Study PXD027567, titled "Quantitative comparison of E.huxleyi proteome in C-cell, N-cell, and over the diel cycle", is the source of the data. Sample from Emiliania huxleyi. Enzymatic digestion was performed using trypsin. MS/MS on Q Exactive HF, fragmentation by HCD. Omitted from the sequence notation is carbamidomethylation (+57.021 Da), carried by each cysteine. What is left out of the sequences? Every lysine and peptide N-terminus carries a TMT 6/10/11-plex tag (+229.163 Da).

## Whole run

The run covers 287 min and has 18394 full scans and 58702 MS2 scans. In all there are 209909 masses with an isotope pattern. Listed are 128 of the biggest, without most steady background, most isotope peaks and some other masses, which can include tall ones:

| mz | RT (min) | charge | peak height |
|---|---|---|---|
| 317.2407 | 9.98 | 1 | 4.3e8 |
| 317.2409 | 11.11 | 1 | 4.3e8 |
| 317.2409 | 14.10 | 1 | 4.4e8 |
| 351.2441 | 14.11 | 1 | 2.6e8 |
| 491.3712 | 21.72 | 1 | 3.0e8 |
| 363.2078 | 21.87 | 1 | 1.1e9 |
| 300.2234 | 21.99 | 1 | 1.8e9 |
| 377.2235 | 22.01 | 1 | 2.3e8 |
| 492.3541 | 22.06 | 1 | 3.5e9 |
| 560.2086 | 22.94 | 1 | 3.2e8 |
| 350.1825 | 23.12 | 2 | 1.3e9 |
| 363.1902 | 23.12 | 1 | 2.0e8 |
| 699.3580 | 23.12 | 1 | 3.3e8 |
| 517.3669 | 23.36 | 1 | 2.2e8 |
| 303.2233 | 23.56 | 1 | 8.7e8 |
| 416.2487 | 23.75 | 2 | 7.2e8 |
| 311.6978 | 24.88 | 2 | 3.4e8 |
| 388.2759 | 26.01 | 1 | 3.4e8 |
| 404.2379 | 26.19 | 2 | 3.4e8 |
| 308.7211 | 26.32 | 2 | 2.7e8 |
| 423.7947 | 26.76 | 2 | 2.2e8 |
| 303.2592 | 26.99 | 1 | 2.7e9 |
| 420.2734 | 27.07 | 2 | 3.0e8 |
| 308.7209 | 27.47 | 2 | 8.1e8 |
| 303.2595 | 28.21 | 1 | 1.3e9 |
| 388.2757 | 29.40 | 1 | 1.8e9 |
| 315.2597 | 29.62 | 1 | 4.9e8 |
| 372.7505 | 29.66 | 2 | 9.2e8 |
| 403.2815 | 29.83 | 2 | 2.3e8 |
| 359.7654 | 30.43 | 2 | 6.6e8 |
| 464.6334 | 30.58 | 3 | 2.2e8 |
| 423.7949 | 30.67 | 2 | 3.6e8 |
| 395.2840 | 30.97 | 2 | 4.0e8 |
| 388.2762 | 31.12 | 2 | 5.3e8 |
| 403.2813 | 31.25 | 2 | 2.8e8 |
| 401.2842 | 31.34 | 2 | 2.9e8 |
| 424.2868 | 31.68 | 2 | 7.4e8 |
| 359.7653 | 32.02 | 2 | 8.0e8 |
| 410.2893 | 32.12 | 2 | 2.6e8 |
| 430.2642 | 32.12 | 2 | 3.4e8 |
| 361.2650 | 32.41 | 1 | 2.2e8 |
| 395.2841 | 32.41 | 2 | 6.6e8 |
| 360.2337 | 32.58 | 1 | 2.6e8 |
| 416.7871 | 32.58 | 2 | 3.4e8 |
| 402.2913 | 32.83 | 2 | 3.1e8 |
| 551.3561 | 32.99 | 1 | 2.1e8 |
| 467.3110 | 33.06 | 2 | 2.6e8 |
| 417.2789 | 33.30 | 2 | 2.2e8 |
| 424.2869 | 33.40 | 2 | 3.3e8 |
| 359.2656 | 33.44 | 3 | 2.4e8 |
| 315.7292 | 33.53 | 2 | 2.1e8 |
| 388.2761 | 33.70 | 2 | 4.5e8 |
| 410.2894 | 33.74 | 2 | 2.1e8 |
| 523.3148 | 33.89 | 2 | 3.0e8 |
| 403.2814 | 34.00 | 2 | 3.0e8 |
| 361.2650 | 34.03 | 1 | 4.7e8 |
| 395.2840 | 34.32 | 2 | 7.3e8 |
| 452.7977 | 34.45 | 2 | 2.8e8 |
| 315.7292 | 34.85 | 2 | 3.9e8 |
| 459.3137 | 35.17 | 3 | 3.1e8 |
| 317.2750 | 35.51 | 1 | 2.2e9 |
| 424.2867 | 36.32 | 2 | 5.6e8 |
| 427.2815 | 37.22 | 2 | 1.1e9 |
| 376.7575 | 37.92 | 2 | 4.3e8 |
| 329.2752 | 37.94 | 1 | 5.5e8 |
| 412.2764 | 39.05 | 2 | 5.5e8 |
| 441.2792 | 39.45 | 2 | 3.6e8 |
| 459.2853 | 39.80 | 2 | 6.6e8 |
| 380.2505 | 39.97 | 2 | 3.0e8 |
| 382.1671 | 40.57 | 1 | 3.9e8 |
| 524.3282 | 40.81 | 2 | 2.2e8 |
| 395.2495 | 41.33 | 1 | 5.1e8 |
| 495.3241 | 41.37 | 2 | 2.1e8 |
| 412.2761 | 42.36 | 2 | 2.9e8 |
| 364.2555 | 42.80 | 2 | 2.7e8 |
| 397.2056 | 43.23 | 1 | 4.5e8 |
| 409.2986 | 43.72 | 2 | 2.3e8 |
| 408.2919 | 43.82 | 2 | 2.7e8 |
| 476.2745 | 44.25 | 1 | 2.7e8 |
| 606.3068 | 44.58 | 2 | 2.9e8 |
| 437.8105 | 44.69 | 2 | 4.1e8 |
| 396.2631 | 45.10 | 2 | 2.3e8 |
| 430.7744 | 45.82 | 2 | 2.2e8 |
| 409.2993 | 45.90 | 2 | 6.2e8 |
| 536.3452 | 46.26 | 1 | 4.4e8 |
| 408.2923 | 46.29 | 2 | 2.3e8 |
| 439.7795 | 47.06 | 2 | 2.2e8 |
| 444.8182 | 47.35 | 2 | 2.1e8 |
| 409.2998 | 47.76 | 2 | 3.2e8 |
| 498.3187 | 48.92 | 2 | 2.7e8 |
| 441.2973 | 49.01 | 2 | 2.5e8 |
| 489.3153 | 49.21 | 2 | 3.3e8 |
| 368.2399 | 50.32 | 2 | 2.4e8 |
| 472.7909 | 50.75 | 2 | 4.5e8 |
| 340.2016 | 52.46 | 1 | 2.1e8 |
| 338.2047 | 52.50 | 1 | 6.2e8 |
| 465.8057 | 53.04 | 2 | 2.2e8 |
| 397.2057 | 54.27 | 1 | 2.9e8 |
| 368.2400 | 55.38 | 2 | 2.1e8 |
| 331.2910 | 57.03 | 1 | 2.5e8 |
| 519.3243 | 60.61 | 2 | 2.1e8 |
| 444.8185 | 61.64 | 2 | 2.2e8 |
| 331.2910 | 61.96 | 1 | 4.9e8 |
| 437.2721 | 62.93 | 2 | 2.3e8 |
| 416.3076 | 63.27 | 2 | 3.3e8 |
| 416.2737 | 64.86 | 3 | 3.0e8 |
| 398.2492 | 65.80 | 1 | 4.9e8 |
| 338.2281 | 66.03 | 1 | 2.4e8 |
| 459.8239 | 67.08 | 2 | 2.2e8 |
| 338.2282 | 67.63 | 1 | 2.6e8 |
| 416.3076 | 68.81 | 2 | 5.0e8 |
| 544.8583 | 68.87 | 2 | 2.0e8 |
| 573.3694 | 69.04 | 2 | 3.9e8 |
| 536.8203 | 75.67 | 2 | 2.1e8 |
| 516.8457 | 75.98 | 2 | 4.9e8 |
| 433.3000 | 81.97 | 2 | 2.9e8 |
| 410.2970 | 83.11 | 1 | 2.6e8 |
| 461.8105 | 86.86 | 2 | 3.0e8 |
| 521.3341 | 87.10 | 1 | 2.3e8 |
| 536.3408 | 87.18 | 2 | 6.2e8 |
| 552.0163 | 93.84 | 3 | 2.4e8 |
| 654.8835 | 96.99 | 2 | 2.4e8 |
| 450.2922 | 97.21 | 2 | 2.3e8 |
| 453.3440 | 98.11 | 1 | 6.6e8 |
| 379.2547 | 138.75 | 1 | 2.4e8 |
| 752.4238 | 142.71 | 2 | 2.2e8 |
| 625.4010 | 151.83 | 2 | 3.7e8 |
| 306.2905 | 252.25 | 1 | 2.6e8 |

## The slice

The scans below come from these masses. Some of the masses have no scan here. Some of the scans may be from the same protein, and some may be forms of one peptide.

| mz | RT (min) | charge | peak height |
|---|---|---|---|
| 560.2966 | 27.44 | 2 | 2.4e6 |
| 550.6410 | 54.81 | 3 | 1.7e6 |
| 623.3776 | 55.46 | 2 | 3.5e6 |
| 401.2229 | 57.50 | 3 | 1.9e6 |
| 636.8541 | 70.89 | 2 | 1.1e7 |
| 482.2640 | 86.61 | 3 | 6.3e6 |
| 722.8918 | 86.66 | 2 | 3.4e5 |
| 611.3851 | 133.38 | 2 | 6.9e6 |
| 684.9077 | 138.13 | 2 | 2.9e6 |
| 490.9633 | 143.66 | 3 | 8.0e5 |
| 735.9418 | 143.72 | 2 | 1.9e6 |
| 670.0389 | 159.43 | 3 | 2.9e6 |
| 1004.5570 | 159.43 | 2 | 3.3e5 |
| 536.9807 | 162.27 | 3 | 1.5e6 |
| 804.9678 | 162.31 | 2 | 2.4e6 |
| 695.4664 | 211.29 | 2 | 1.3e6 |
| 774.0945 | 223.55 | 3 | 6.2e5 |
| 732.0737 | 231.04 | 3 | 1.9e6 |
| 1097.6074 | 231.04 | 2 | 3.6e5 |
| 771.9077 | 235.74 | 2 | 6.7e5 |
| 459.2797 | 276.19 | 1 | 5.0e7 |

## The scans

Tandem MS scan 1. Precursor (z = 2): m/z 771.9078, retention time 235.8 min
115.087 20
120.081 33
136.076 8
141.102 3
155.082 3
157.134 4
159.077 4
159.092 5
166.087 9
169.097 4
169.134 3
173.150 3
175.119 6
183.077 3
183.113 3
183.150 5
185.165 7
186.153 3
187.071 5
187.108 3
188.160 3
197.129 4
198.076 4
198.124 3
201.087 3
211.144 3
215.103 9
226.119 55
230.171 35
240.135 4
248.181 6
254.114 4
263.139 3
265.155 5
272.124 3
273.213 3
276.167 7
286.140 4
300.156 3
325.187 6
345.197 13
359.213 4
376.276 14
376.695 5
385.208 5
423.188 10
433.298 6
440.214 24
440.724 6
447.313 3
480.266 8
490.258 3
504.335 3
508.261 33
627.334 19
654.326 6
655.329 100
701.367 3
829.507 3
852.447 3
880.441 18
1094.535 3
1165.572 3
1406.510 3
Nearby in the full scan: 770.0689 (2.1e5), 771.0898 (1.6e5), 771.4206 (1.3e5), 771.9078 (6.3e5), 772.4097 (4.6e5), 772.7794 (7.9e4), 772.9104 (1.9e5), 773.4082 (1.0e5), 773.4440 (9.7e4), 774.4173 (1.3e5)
Fragment annotation:
y1: 166.087
y2: 265.155
b1: 345.197
b2: 508.261
b3: 655.329
b5: 880.441
b7: 1094.535
b8: 1165.572
a2: 480.266
a3: 627.334
a5: 852.447
DA-CO internal: 159.077
DA internal: 187.071
VD-CO internal: 187.108
PQ-CO internal: 198.124
VD internal: 215.103
PQ internal: 226.119
VDA internal: 286.140
DAI internal: 300.156
PQV internal: 325.187
PQVD internal: 440.214
immonium F: 120.081
immonium Y: 136.076
tag ion: 230.171
Sequence: DYFPQVDAIVF
Probability: 99%
Runners-up: none
Source protein: Sar1 GTPase (Sar1a-2, R1F2D0)

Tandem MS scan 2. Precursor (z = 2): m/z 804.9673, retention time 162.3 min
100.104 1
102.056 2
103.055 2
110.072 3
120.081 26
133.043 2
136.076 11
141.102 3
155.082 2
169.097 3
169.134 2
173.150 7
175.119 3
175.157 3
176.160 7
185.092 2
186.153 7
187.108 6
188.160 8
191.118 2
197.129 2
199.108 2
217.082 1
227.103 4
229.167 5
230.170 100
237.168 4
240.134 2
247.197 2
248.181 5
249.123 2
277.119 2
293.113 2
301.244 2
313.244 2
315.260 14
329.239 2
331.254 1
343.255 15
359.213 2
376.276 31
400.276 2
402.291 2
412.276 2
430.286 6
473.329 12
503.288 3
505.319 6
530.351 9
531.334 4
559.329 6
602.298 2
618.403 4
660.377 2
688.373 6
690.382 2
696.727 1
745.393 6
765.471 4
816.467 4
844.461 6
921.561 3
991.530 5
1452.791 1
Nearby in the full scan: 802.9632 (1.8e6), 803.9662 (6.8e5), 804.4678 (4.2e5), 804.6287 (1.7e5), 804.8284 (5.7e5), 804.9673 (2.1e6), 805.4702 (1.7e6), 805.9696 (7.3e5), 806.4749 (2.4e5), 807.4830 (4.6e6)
Fragment annotation:
y1: 376.276
y2: 505.319
y3: 618.403
y4: 765.471
y6: 921.561
b1: 343.255
b2: 430.286
b3: 559.329
b4: 688.373
b5: 745.393
b6: 844.461
b7: 991.530
b2-H2O: 412.276
a1: 315.260
a2: 402.291
a3: 531.334
a4: 660.377
a6: 816.467
immonium E: 102.056
immonium F: 120.081
tag ion: 230.170
Sequence: ISEEGVFLEK
Probability: 99%
Runners-up: none
Source protein: fumarate hydratase (EMIHUDRAFT_438455, R1D0A0)

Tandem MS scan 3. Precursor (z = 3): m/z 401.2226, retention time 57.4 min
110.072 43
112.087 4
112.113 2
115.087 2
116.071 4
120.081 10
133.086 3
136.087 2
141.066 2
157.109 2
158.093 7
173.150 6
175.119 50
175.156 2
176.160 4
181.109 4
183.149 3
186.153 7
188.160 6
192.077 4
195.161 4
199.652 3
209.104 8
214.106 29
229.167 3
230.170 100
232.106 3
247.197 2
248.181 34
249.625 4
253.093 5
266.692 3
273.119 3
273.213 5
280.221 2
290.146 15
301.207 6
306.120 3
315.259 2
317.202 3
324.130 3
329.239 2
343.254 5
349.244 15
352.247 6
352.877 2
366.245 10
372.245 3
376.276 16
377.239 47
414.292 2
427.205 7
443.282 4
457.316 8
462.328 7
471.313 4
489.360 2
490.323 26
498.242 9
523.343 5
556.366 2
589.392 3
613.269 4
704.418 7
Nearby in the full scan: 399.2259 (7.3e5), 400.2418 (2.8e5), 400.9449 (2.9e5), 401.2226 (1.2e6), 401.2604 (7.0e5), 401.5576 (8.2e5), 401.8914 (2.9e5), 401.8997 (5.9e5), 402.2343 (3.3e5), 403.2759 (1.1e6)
Fragment annotation:
y1: 175.119
y2: 290.146
y3: 427.205
y3²⁺: 214.106
y4: 498.242
y4²⁺: 249.625
y5: 613.269
b1: 377.239
b2: 490.323
b3: 589.392
b4: 704.418
y1-H2O: 157.109
y1-NH3: 158.093
y2-NH3: 273.119
a1: 349.244
a2: 462.328
AH-CO internal: 181.109
AH internal: 209.104
HD internal: 253.093
DAH internal: 324.130
immonium H: 110.072
immonium R-NH3: 112.087
immonium F: 120.081
tag ion: 230.170
Sequence: FLVDAHDR
Probability: 99%
Runners-up: none
Source protein: Sar1 GTPase (Sar1a-2, R1F2D0)

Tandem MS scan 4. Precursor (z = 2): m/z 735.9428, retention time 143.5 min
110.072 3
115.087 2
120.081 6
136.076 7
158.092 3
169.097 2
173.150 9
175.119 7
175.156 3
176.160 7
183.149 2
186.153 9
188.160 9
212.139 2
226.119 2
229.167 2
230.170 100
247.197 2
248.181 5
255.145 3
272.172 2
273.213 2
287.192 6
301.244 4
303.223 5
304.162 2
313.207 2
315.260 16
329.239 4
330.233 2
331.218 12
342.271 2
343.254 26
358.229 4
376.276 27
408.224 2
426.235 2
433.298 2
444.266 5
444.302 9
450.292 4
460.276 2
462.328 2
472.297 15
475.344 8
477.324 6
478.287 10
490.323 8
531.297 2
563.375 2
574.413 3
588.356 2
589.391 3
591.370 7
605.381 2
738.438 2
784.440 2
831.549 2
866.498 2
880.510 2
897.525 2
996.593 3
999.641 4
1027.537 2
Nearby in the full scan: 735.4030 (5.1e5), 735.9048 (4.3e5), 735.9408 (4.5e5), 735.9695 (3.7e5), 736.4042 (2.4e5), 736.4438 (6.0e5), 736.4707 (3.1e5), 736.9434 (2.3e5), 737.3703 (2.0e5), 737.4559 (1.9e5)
Fragment annotation:
y1: 376.276
y2: 477.324
y3: 605.381
y5: 880.510
b1: 331.218
b2: 478.287
b3: 591.370
b4: 738.438
b5: 866.498
y3-NH3: 588.356
b2-H2O: 460.276
a1: 303.223
a2: 450.292
a3: 563.375
immonium F: 120.081
tag ion: 230.170
Sequence: TFLFQQTK
Probability: 99%
Runners-up: none
Source protein: fumarate hydratase (EMIHUDRAFT_438455, R1D0A0)

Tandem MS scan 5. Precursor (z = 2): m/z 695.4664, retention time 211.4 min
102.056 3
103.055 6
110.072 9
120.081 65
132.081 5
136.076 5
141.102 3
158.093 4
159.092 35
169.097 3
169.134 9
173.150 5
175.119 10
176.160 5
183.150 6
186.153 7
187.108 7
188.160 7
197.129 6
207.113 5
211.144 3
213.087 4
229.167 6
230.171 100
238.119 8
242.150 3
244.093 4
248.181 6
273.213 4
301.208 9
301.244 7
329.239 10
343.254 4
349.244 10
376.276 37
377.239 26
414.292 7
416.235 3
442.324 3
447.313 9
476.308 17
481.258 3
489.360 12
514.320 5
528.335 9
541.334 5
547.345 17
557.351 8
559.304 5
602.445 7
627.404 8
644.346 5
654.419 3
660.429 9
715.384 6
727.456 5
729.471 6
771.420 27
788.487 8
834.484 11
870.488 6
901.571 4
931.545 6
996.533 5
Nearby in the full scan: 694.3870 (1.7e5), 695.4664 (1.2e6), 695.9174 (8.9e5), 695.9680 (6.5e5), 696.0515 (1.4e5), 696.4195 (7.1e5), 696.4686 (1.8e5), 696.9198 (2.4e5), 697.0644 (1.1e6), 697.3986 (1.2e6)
Fragment annotation:
y1: 376.276
y2: 489.360
y3: 602.445
b1: 377.239
b2: 476.308
b3: 547.345
b4: 660.429
b5: 788.487
b6: 901.571
a1: 349.244
immonium F: 120.081
tag ion: 230.171
Sequence: FVALQLLK
Probability: 99%
Runners-up: none
Source protein: fumarate hydratase (EMIHUDRAFT_438455, R1D0A0)
Probable co-eluting peptide: VLDGLFGVVSR (2+), giving y1 175.119, b2 442.324, b3 557.351, b5 727.456, y8 834.484, b7 931.545

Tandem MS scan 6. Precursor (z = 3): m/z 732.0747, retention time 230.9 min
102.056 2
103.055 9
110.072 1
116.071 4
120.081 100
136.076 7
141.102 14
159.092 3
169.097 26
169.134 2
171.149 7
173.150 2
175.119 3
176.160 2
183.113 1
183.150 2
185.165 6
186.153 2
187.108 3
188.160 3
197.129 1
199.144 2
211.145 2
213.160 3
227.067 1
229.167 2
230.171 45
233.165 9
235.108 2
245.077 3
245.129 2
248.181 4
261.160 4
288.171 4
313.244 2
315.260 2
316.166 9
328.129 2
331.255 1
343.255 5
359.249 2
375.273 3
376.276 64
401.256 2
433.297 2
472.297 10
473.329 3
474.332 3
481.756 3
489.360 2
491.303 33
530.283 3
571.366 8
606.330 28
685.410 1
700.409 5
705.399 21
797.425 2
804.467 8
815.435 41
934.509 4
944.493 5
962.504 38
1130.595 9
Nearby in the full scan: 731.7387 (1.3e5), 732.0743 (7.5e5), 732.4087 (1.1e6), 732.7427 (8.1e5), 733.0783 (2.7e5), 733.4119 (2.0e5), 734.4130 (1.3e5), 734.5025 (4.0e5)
Fragment annotation:
y1: 376.276
y2: 491.303
y3: 606.330
y4: 705.399
y5: 804.467
b1: 343.255
b2: 472.297
b3: 571.366
b4: 700.409
b5: 815.435
b6: 962.504
b8: 1130.595
y1-NH3: 359.249
b5-H2O: 797.425
b6-H2O: 944.493
a1: 315.260
a6: 934.509
PA-CO internal: 141.102
PA internal: 169.097
VV-CO internal: 171.149
IV-CO internal: 185.165
VV internal: 199.144
IV internal: 213.160
ED-H2O internal: 227.067
FI-CO internal: 233.165
ED internal: 245.077
FP internal: 245.129
FI internal: 261.160
FPA internal: 316.166
immonium E: 102.056
immonium F: 120.081
tag ion: 230.171
Sequence: IEVEDFPAFIVVDDK
Probability: 99%
Runners-up: none
Source protein: fumarate hydratase (EMIHUDRAFT_438455, R1D0A0)

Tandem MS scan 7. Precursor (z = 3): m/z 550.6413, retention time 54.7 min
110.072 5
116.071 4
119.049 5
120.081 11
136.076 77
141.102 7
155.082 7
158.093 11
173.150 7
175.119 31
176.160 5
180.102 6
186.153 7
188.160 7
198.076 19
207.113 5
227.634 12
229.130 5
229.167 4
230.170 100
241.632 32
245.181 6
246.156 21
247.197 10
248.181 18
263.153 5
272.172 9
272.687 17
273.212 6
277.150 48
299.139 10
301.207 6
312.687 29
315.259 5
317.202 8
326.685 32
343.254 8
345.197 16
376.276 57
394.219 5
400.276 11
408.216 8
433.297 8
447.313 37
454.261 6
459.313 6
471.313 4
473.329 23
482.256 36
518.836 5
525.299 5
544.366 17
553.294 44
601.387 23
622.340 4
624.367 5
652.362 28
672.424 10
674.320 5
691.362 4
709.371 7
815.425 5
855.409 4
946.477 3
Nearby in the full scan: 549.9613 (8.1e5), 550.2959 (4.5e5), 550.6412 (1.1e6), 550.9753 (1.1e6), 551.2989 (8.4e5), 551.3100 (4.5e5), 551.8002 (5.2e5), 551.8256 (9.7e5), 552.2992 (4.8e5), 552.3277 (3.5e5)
Fragment annotation:
y1: 376.276
y2: 447.313
y3: 544.366
y3²⁺: 272.687
y4: 601.387
y5: 672.424
b1: 345.197
b2: 482.256
b2²⁺: 241.632
b3: 553.294
b3²⁺: 277.150
b4: 652.362
b4²⁺: 326.685
b5: 815.425
b5²⁺: 408.216
a1: 317.202
a2: 454.261
a3: 525.299
a4: 624.367
GP internal: 155.082
immonium H: 110.072
immonium Y: 136.076
tag ion: 230.170
Sequence: DHAVYYAGPAK
Probability: 99%
Runners-up: none
Source protein: fumarate hydratase (EMIHUDRAFT_438455, R1D0A0)

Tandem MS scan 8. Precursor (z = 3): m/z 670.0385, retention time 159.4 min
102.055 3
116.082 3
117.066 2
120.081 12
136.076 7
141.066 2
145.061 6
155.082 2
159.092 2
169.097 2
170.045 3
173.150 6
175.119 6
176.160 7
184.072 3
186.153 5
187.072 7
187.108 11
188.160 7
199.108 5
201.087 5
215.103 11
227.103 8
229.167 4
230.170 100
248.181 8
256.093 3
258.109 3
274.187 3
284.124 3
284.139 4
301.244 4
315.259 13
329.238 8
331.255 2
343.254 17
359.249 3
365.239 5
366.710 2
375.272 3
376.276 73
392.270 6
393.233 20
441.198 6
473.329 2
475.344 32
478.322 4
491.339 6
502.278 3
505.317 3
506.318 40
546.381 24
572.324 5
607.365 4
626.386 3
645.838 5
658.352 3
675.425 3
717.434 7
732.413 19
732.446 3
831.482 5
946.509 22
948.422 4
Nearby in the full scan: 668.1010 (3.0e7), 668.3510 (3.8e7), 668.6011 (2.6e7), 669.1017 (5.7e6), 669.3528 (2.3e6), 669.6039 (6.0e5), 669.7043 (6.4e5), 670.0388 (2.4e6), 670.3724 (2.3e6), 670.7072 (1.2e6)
Fragment annotation:
y1: 376.276
y2: 475.344
y3: 546.381
y4: 675.425
y5: 732.446
b1: 393.233
b2: 506.318
b4: 732.413
b5: 831.482
b6: 946.509
y1-NH3: 359.249
a1: 365.239
a2: 478.322
SG-CO internal: 117.066
SG internal: 145.061
VS-H2O internal: 169.097
GE internal: 187.072
VS internal: 187.108
PE-CO internal: 199.108
EA internal: 201.087
VD internal: 215.103
PE internal: 227.103
GEA internal: 258.109
PEVD internal: 441.198
immonium E: 102.055
immonium Y: 136.076
tag ion: 230.170
Sequence: YLPEVDVSGSGEAVK
Probability: 99%
Runners-up: none
Source protein: fumarate hydratase (EMIHUDRAFT_438455, R1D0A0)

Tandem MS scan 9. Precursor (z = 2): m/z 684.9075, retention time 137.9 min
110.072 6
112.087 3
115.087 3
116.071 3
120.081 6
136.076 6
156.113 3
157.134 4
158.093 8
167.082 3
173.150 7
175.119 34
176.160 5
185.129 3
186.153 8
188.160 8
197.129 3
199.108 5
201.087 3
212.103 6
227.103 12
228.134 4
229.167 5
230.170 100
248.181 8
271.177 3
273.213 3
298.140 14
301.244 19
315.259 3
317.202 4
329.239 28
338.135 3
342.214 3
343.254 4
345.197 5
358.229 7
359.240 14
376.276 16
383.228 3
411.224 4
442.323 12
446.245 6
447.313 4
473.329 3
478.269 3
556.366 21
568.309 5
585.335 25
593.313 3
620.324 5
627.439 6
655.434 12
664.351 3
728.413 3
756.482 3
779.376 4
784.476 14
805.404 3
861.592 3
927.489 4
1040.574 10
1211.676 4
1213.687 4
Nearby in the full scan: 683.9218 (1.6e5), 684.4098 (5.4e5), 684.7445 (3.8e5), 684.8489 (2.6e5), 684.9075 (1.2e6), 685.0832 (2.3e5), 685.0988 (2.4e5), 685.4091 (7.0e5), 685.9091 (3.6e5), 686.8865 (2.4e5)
Fragment annotation:
y1: 175.119
y3: 359.240
y5: 585.335
y8: 927.489
y9: 1040.574
b1: 329.239
b2: 442.323
b3: 556.366
b4: 655.434
b5: 784.476
y1-NH3: 158.093
y2-NH3: 271.177
y3-NH3: 342.214
y5-NH3: 568.309
a1: 301.244
a4: 627.439
a5: 756.482
PEA internal: 298.140
PEAL internal: 411.224
immonium R-NH3: 112.087
tag ion: 230.170
Sequence: VLNVEPEALR
Probability: 99%
Runners-up: none
Source protein: fumarate hydratase (EMIHUDRAFT_438455, R1D0A0)

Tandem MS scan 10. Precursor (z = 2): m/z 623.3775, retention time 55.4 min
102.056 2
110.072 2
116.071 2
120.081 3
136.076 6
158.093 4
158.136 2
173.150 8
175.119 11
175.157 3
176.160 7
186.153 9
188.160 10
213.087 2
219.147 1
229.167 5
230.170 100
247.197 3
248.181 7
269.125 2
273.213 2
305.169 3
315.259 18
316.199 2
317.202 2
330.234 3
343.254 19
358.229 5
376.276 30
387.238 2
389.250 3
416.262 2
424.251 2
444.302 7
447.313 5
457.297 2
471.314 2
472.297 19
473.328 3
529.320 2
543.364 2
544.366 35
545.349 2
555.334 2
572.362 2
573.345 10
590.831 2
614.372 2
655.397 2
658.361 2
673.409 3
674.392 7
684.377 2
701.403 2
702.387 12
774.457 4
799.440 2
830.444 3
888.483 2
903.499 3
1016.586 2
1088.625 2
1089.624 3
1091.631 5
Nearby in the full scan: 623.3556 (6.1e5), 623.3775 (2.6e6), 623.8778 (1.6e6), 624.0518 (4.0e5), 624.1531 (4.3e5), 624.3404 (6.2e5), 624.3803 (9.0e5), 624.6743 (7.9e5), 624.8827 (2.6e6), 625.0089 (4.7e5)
Fragment annotation:
y1: 376.276
y2: 447.313
y3: 544.366
y4: 673.409
y5: 774.457
y6: 903.499
b1: 343.254
b2: 472.297
b3: 573.345
b4: 702.387
b5: 799.440
y4-H2O: 655.397
b3-H2O: 555.334
b4-H2O: 684.377
a1: 315.259
a2: 444.302
a3: 545.349
a4: 674.392
precursor-H2O²⁺: 614.372
immonium E: 102.056
tag ion: 230.170
Sequence: LETEPAK
Probability: 99%
Runners-up: none
Source protein: fumarate hydratase (EMIHUDRAFT_438455, R1D0A0)

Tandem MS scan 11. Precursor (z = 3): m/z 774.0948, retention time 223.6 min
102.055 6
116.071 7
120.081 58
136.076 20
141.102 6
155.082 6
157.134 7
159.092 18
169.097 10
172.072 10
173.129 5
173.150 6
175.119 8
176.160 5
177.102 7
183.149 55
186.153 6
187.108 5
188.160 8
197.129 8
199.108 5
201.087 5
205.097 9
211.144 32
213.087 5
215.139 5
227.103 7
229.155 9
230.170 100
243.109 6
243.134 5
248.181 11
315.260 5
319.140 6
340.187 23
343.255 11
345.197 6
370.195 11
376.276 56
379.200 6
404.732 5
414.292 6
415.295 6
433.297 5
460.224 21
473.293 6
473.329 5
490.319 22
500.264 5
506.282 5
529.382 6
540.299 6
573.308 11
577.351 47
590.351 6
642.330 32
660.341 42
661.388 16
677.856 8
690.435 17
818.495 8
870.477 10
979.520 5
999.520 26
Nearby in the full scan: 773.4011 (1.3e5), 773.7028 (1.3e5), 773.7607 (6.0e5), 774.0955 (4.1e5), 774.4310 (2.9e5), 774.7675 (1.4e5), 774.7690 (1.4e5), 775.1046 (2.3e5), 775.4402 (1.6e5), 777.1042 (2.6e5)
Fragment annotation: none
Sequence: no reliable match

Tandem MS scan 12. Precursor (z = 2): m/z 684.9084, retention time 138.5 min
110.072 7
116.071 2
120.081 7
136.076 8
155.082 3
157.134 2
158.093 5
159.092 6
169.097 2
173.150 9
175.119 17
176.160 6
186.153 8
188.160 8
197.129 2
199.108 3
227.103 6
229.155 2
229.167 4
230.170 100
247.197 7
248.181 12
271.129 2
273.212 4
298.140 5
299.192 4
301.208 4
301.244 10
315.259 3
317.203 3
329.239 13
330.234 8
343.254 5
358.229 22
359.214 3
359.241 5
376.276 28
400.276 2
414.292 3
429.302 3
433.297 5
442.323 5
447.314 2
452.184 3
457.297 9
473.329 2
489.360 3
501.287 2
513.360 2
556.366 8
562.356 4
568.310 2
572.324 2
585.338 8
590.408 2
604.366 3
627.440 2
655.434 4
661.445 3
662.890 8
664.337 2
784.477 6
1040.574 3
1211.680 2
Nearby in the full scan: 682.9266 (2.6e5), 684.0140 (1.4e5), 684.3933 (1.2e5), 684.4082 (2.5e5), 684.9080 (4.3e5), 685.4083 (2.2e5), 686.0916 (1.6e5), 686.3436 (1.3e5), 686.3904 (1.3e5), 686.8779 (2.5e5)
The same precursor as scan 9. The peaks in common include scan 9's b2, b3, b4, b5, y1, y3, y5 and y9.
Fragment annotation:
y1: 175.119
y3: 359.241
y5: 585.338
y9: 1040.574
b1: 329.239
b2: 442.323
b3: 556.366
b4: 655.434
b5: 784.477
y1-NH3: 158.093
y5-NH3: 568.310
a1: 301.244
a4: 627.440
tag ion: 230.170
Sequence: VLNVEPEALR
Probability: 99%
Runners-up: none
Source protein: fumarate hydratase (EMIHUDRAFT_438455, R1D0A0)

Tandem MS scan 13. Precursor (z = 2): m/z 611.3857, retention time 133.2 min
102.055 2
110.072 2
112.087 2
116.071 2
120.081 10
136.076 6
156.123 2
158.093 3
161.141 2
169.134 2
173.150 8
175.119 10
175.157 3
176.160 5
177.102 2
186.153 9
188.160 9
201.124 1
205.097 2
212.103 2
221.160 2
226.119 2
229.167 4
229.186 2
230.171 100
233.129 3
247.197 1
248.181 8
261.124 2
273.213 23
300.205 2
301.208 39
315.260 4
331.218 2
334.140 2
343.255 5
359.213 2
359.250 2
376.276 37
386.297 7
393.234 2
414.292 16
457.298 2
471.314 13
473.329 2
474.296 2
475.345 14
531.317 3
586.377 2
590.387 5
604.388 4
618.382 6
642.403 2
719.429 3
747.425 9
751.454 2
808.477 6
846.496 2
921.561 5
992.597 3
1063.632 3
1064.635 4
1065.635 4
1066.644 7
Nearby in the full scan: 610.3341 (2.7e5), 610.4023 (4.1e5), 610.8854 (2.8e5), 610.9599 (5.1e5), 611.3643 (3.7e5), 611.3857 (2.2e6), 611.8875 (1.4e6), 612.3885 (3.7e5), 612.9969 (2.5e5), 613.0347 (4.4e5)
Fragment annotation:
y1: 376.276
y2: 475.345
y3: 604.388
y4: 751.454
y5: 808.477
y6: 921.561
b1: 301.208
b2: 414.292
b3: 471.314
b4: 618.382
b5: 747.425
b6: 846.496
y1-NH3: 359.250
y3-H2O: 586.377
a1: 273.213
a2: 386.297
a4: 590.387
a5: 719.429
GF-CO internal: 177.102
GF internal: 205.097
GFE internal: 334.140
immonium E: 102.055
immonium F: 120.081
tag ion: 230.171
Sequence: ALGFEVK
Probability: 99%
Runners-up: none
Source protein: EF-hand domain-containing protein (EMIHUDRAFT_46679, R1CD98)

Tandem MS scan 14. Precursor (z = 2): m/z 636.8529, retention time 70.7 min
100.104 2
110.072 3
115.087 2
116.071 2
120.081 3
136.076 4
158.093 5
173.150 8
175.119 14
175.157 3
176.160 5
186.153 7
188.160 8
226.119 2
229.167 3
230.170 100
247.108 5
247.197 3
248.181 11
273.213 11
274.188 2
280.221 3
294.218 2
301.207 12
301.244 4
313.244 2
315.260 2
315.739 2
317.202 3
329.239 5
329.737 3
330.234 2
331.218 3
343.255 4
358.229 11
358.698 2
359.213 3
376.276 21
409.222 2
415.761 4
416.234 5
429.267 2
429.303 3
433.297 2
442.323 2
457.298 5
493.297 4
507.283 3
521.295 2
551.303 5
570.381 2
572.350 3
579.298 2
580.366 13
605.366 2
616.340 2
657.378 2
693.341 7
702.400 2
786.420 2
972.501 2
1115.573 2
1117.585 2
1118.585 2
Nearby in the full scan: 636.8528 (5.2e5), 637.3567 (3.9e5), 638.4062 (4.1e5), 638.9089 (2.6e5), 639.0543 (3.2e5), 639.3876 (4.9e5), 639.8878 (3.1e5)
Fragment annotation:
y1: 376.276
y3: 580.366
y7: 972.501
b1: 301.207
b2: 358.229
b3: 521.295
b5: 693.341
a1: 273.213
a2: 330.234
a3: 493.297
immonium F: 120.081
immonium Y: 136.076
tag ion: 230.170
Sequence: AGYGDGFK
Probability: 98%
Runners-up: none
Source protein: Sar1 GTPase (Sar1a-2, R1F2D0)

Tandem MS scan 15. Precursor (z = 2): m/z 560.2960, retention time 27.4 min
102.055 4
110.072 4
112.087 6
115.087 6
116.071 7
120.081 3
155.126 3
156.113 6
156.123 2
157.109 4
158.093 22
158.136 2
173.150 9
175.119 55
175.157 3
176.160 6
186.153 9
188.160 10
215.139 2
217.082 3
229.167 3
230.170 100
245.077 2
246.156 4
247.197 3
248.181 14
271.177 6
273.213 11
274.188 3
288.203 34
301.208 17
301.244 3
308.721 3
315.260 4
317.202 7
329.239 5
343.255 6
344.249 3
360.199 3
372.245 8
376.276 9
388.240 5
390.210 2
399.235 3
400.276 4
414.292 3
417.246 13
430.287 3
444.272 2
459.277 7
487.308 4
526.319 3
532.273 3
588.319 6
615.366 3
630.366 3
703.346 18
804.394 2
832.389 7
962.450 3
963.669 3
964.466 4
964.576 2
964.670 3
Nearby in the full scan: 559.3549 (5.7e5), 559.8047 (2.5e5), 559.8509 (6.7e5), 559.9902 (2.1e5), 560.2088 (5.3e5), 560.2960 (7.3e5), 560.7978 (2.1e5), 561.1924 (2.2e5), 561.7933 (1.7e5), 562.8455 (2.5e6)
Fragment annotation:
y1: 175.119
y2: 288.203
y3: 417.246
y4: 532.273
b1: 301.208
b2: 372.245
b3: 459.277
b4: 588.319
b5: 703.346
b6: 832.389
y1-H2O: 157.109
y1-NH3: 158.093
y2-NH3: 271.177
y3-H2O: 399.235
a1: 273.213
a2: 344.249
a6: 804.394
SE internal: 217.082
ED internal: 245.077
immonium E: 102.055
immonium R-NH3: 112.087
tag ion: 230.170
Sequence: AASEDELR
Probability: 99%
Runners-up: none
Source protein: Sar1 GTPase (Sar1a-2, R1F2D0)

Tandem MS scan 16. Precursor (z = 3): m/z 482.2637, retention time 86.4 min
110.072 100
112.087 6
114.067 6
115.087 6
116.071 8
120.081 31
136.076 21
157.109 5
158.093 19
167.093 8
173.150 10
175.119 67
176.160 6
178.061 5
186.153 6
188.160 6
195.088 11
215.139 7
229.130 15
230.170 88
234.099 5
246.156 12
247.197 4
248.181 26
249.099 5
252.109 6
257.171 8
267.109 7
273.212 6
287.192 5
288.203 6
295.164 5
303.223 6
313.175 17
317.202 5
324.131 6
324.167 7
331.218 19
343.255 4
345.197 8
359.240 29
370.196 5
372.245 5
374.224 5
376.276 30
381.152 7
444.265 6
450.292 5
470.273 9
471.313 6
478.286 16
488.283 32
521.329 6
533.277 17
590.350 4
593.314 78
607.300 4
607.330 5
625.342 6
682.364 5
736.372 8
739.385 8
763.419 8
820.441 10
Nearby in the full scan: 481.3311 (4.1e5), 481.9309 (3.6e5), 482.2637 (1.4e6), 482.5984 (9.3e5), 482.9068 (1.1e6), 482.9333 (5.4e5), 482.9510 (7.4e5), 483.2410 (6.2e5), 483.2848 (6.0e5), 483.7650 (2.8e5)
Fragment annotation:
y1: 175.119
y2: 246.156
y3: 359.240
y4: 488.283
y5: 625.342
y5²⁺: 313.175
y6: 682.364
y7: 739.385
y7²⁺: 370.196
b1: 331.218
b2: 478.286
b3: 593.314
b5: 763.419
b6: 820.441
y1-H2O: 157.109
y1-NH3: 158.093
y2-NH3: 229.130
y4-H2O: 470.273
y5-H2O: 607.330
a1: 303.223
a2: 450.292
GH-CO internal: 167.093
GH internal: 195.088
HE-H2O internal: 249.099
GGH internal: 252.109
HE internal: 267.109
GHE internal: 324.131
GGHE internal: 381.152
immonium H: 110.072
immonium R-NH3: 112.087
immonium F: 120.081
tag ion: 230.170
Sequence: TFDLGGHEIAR
Probability: 99%
Runners-up: none
Source protein: Sar1 GTPase (Sar1a-2, R1F2D0)

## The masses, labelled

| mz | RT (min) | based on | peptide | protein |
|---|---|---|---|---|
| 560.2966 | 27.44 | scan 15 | AASEDELR | Sar1a-2 |
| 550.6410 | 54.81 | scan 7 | DHAVYYAGPAK | fumarate hydratase (R1D0A0) |
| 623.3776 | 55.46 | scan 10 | LETEPAK | fumarate hydratase (R1D0A0) |
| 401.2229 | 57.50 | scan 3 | FLVDAHDR | Sar1a-2 |
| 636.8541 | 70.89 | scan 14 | AGYGDGFK | Sar1a-2 |
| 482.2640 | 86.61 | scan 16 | TFDLGGHEIAR | Sar1a-2 |
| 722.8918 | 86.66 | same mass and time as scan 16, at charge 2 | TFDLGGHEIAR | Sar1a-2 |
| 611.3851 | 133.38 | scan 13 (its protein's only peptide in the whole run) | ALGFEVK | EF-hand domain-containing protein (R1CD98) (rests on one peptide) |
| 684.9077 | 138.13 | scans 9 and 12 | VLNVEPEALR | fumarate hydratase (R1D0A0) |
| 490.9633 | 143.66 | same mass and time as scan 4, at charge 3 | TFLFQQTK | fumarate hydratase (R1D0A0) |
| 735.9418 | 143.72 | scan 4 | TFLFQQTK | fumarate hydratase (R1D0A0) |
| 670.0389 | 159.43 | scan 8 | YLPEVDVSGSGEAVK | fumarate hydratase (R1D0A0) |
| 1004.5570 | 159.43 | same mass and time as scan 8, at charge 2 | YLPEVDVSGSGEAVK | fumarate hydratase (R1D0A0) |
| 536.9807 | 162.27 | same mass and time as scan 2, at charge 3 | ISEEGVFLEK | fumarate hydratase (R1D0A0) |
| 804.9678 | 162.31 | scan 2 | ISEEGVFLEK | fumarate hydratase (R1D0A0) |
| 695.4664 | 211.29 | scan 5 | FVALQLLK | fumarate hydratase (R1D0A0) |
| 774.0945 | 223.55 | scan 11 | unassigned | - |
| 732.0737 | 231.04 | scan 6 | IEVEDFPAFIVVDDK | fumarate hydratase (R1D0A0) |
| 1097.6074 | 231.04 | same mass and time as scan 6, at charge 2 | IEVEDFPAFIVVDDK | fumarate hydratase (R1D0A0) |
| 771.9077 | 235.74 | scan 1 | DYFPQVDAIVF | Sar1a-2 |
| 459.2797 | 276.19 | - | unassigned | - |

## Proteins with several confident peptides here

- Scans 1, 3, 14, 15 and 16: 5 peptides of Sar1 GTPase (Sar1a-2, R1F2D0). These scans cover residues 68-78, 83-100, 136-143 and 177-184 of its 191 residues.
- Scans 2, 4, 5, 6, 7, 8, 9, 10 and 12: 8 peptides of fumarate hydratase (EMIHUDRAFT_438455, R1D0A0). These scans cover residues 67-76, 113-120, 221-228, 356-387, 443-453 and 543-557 of its 567 residues.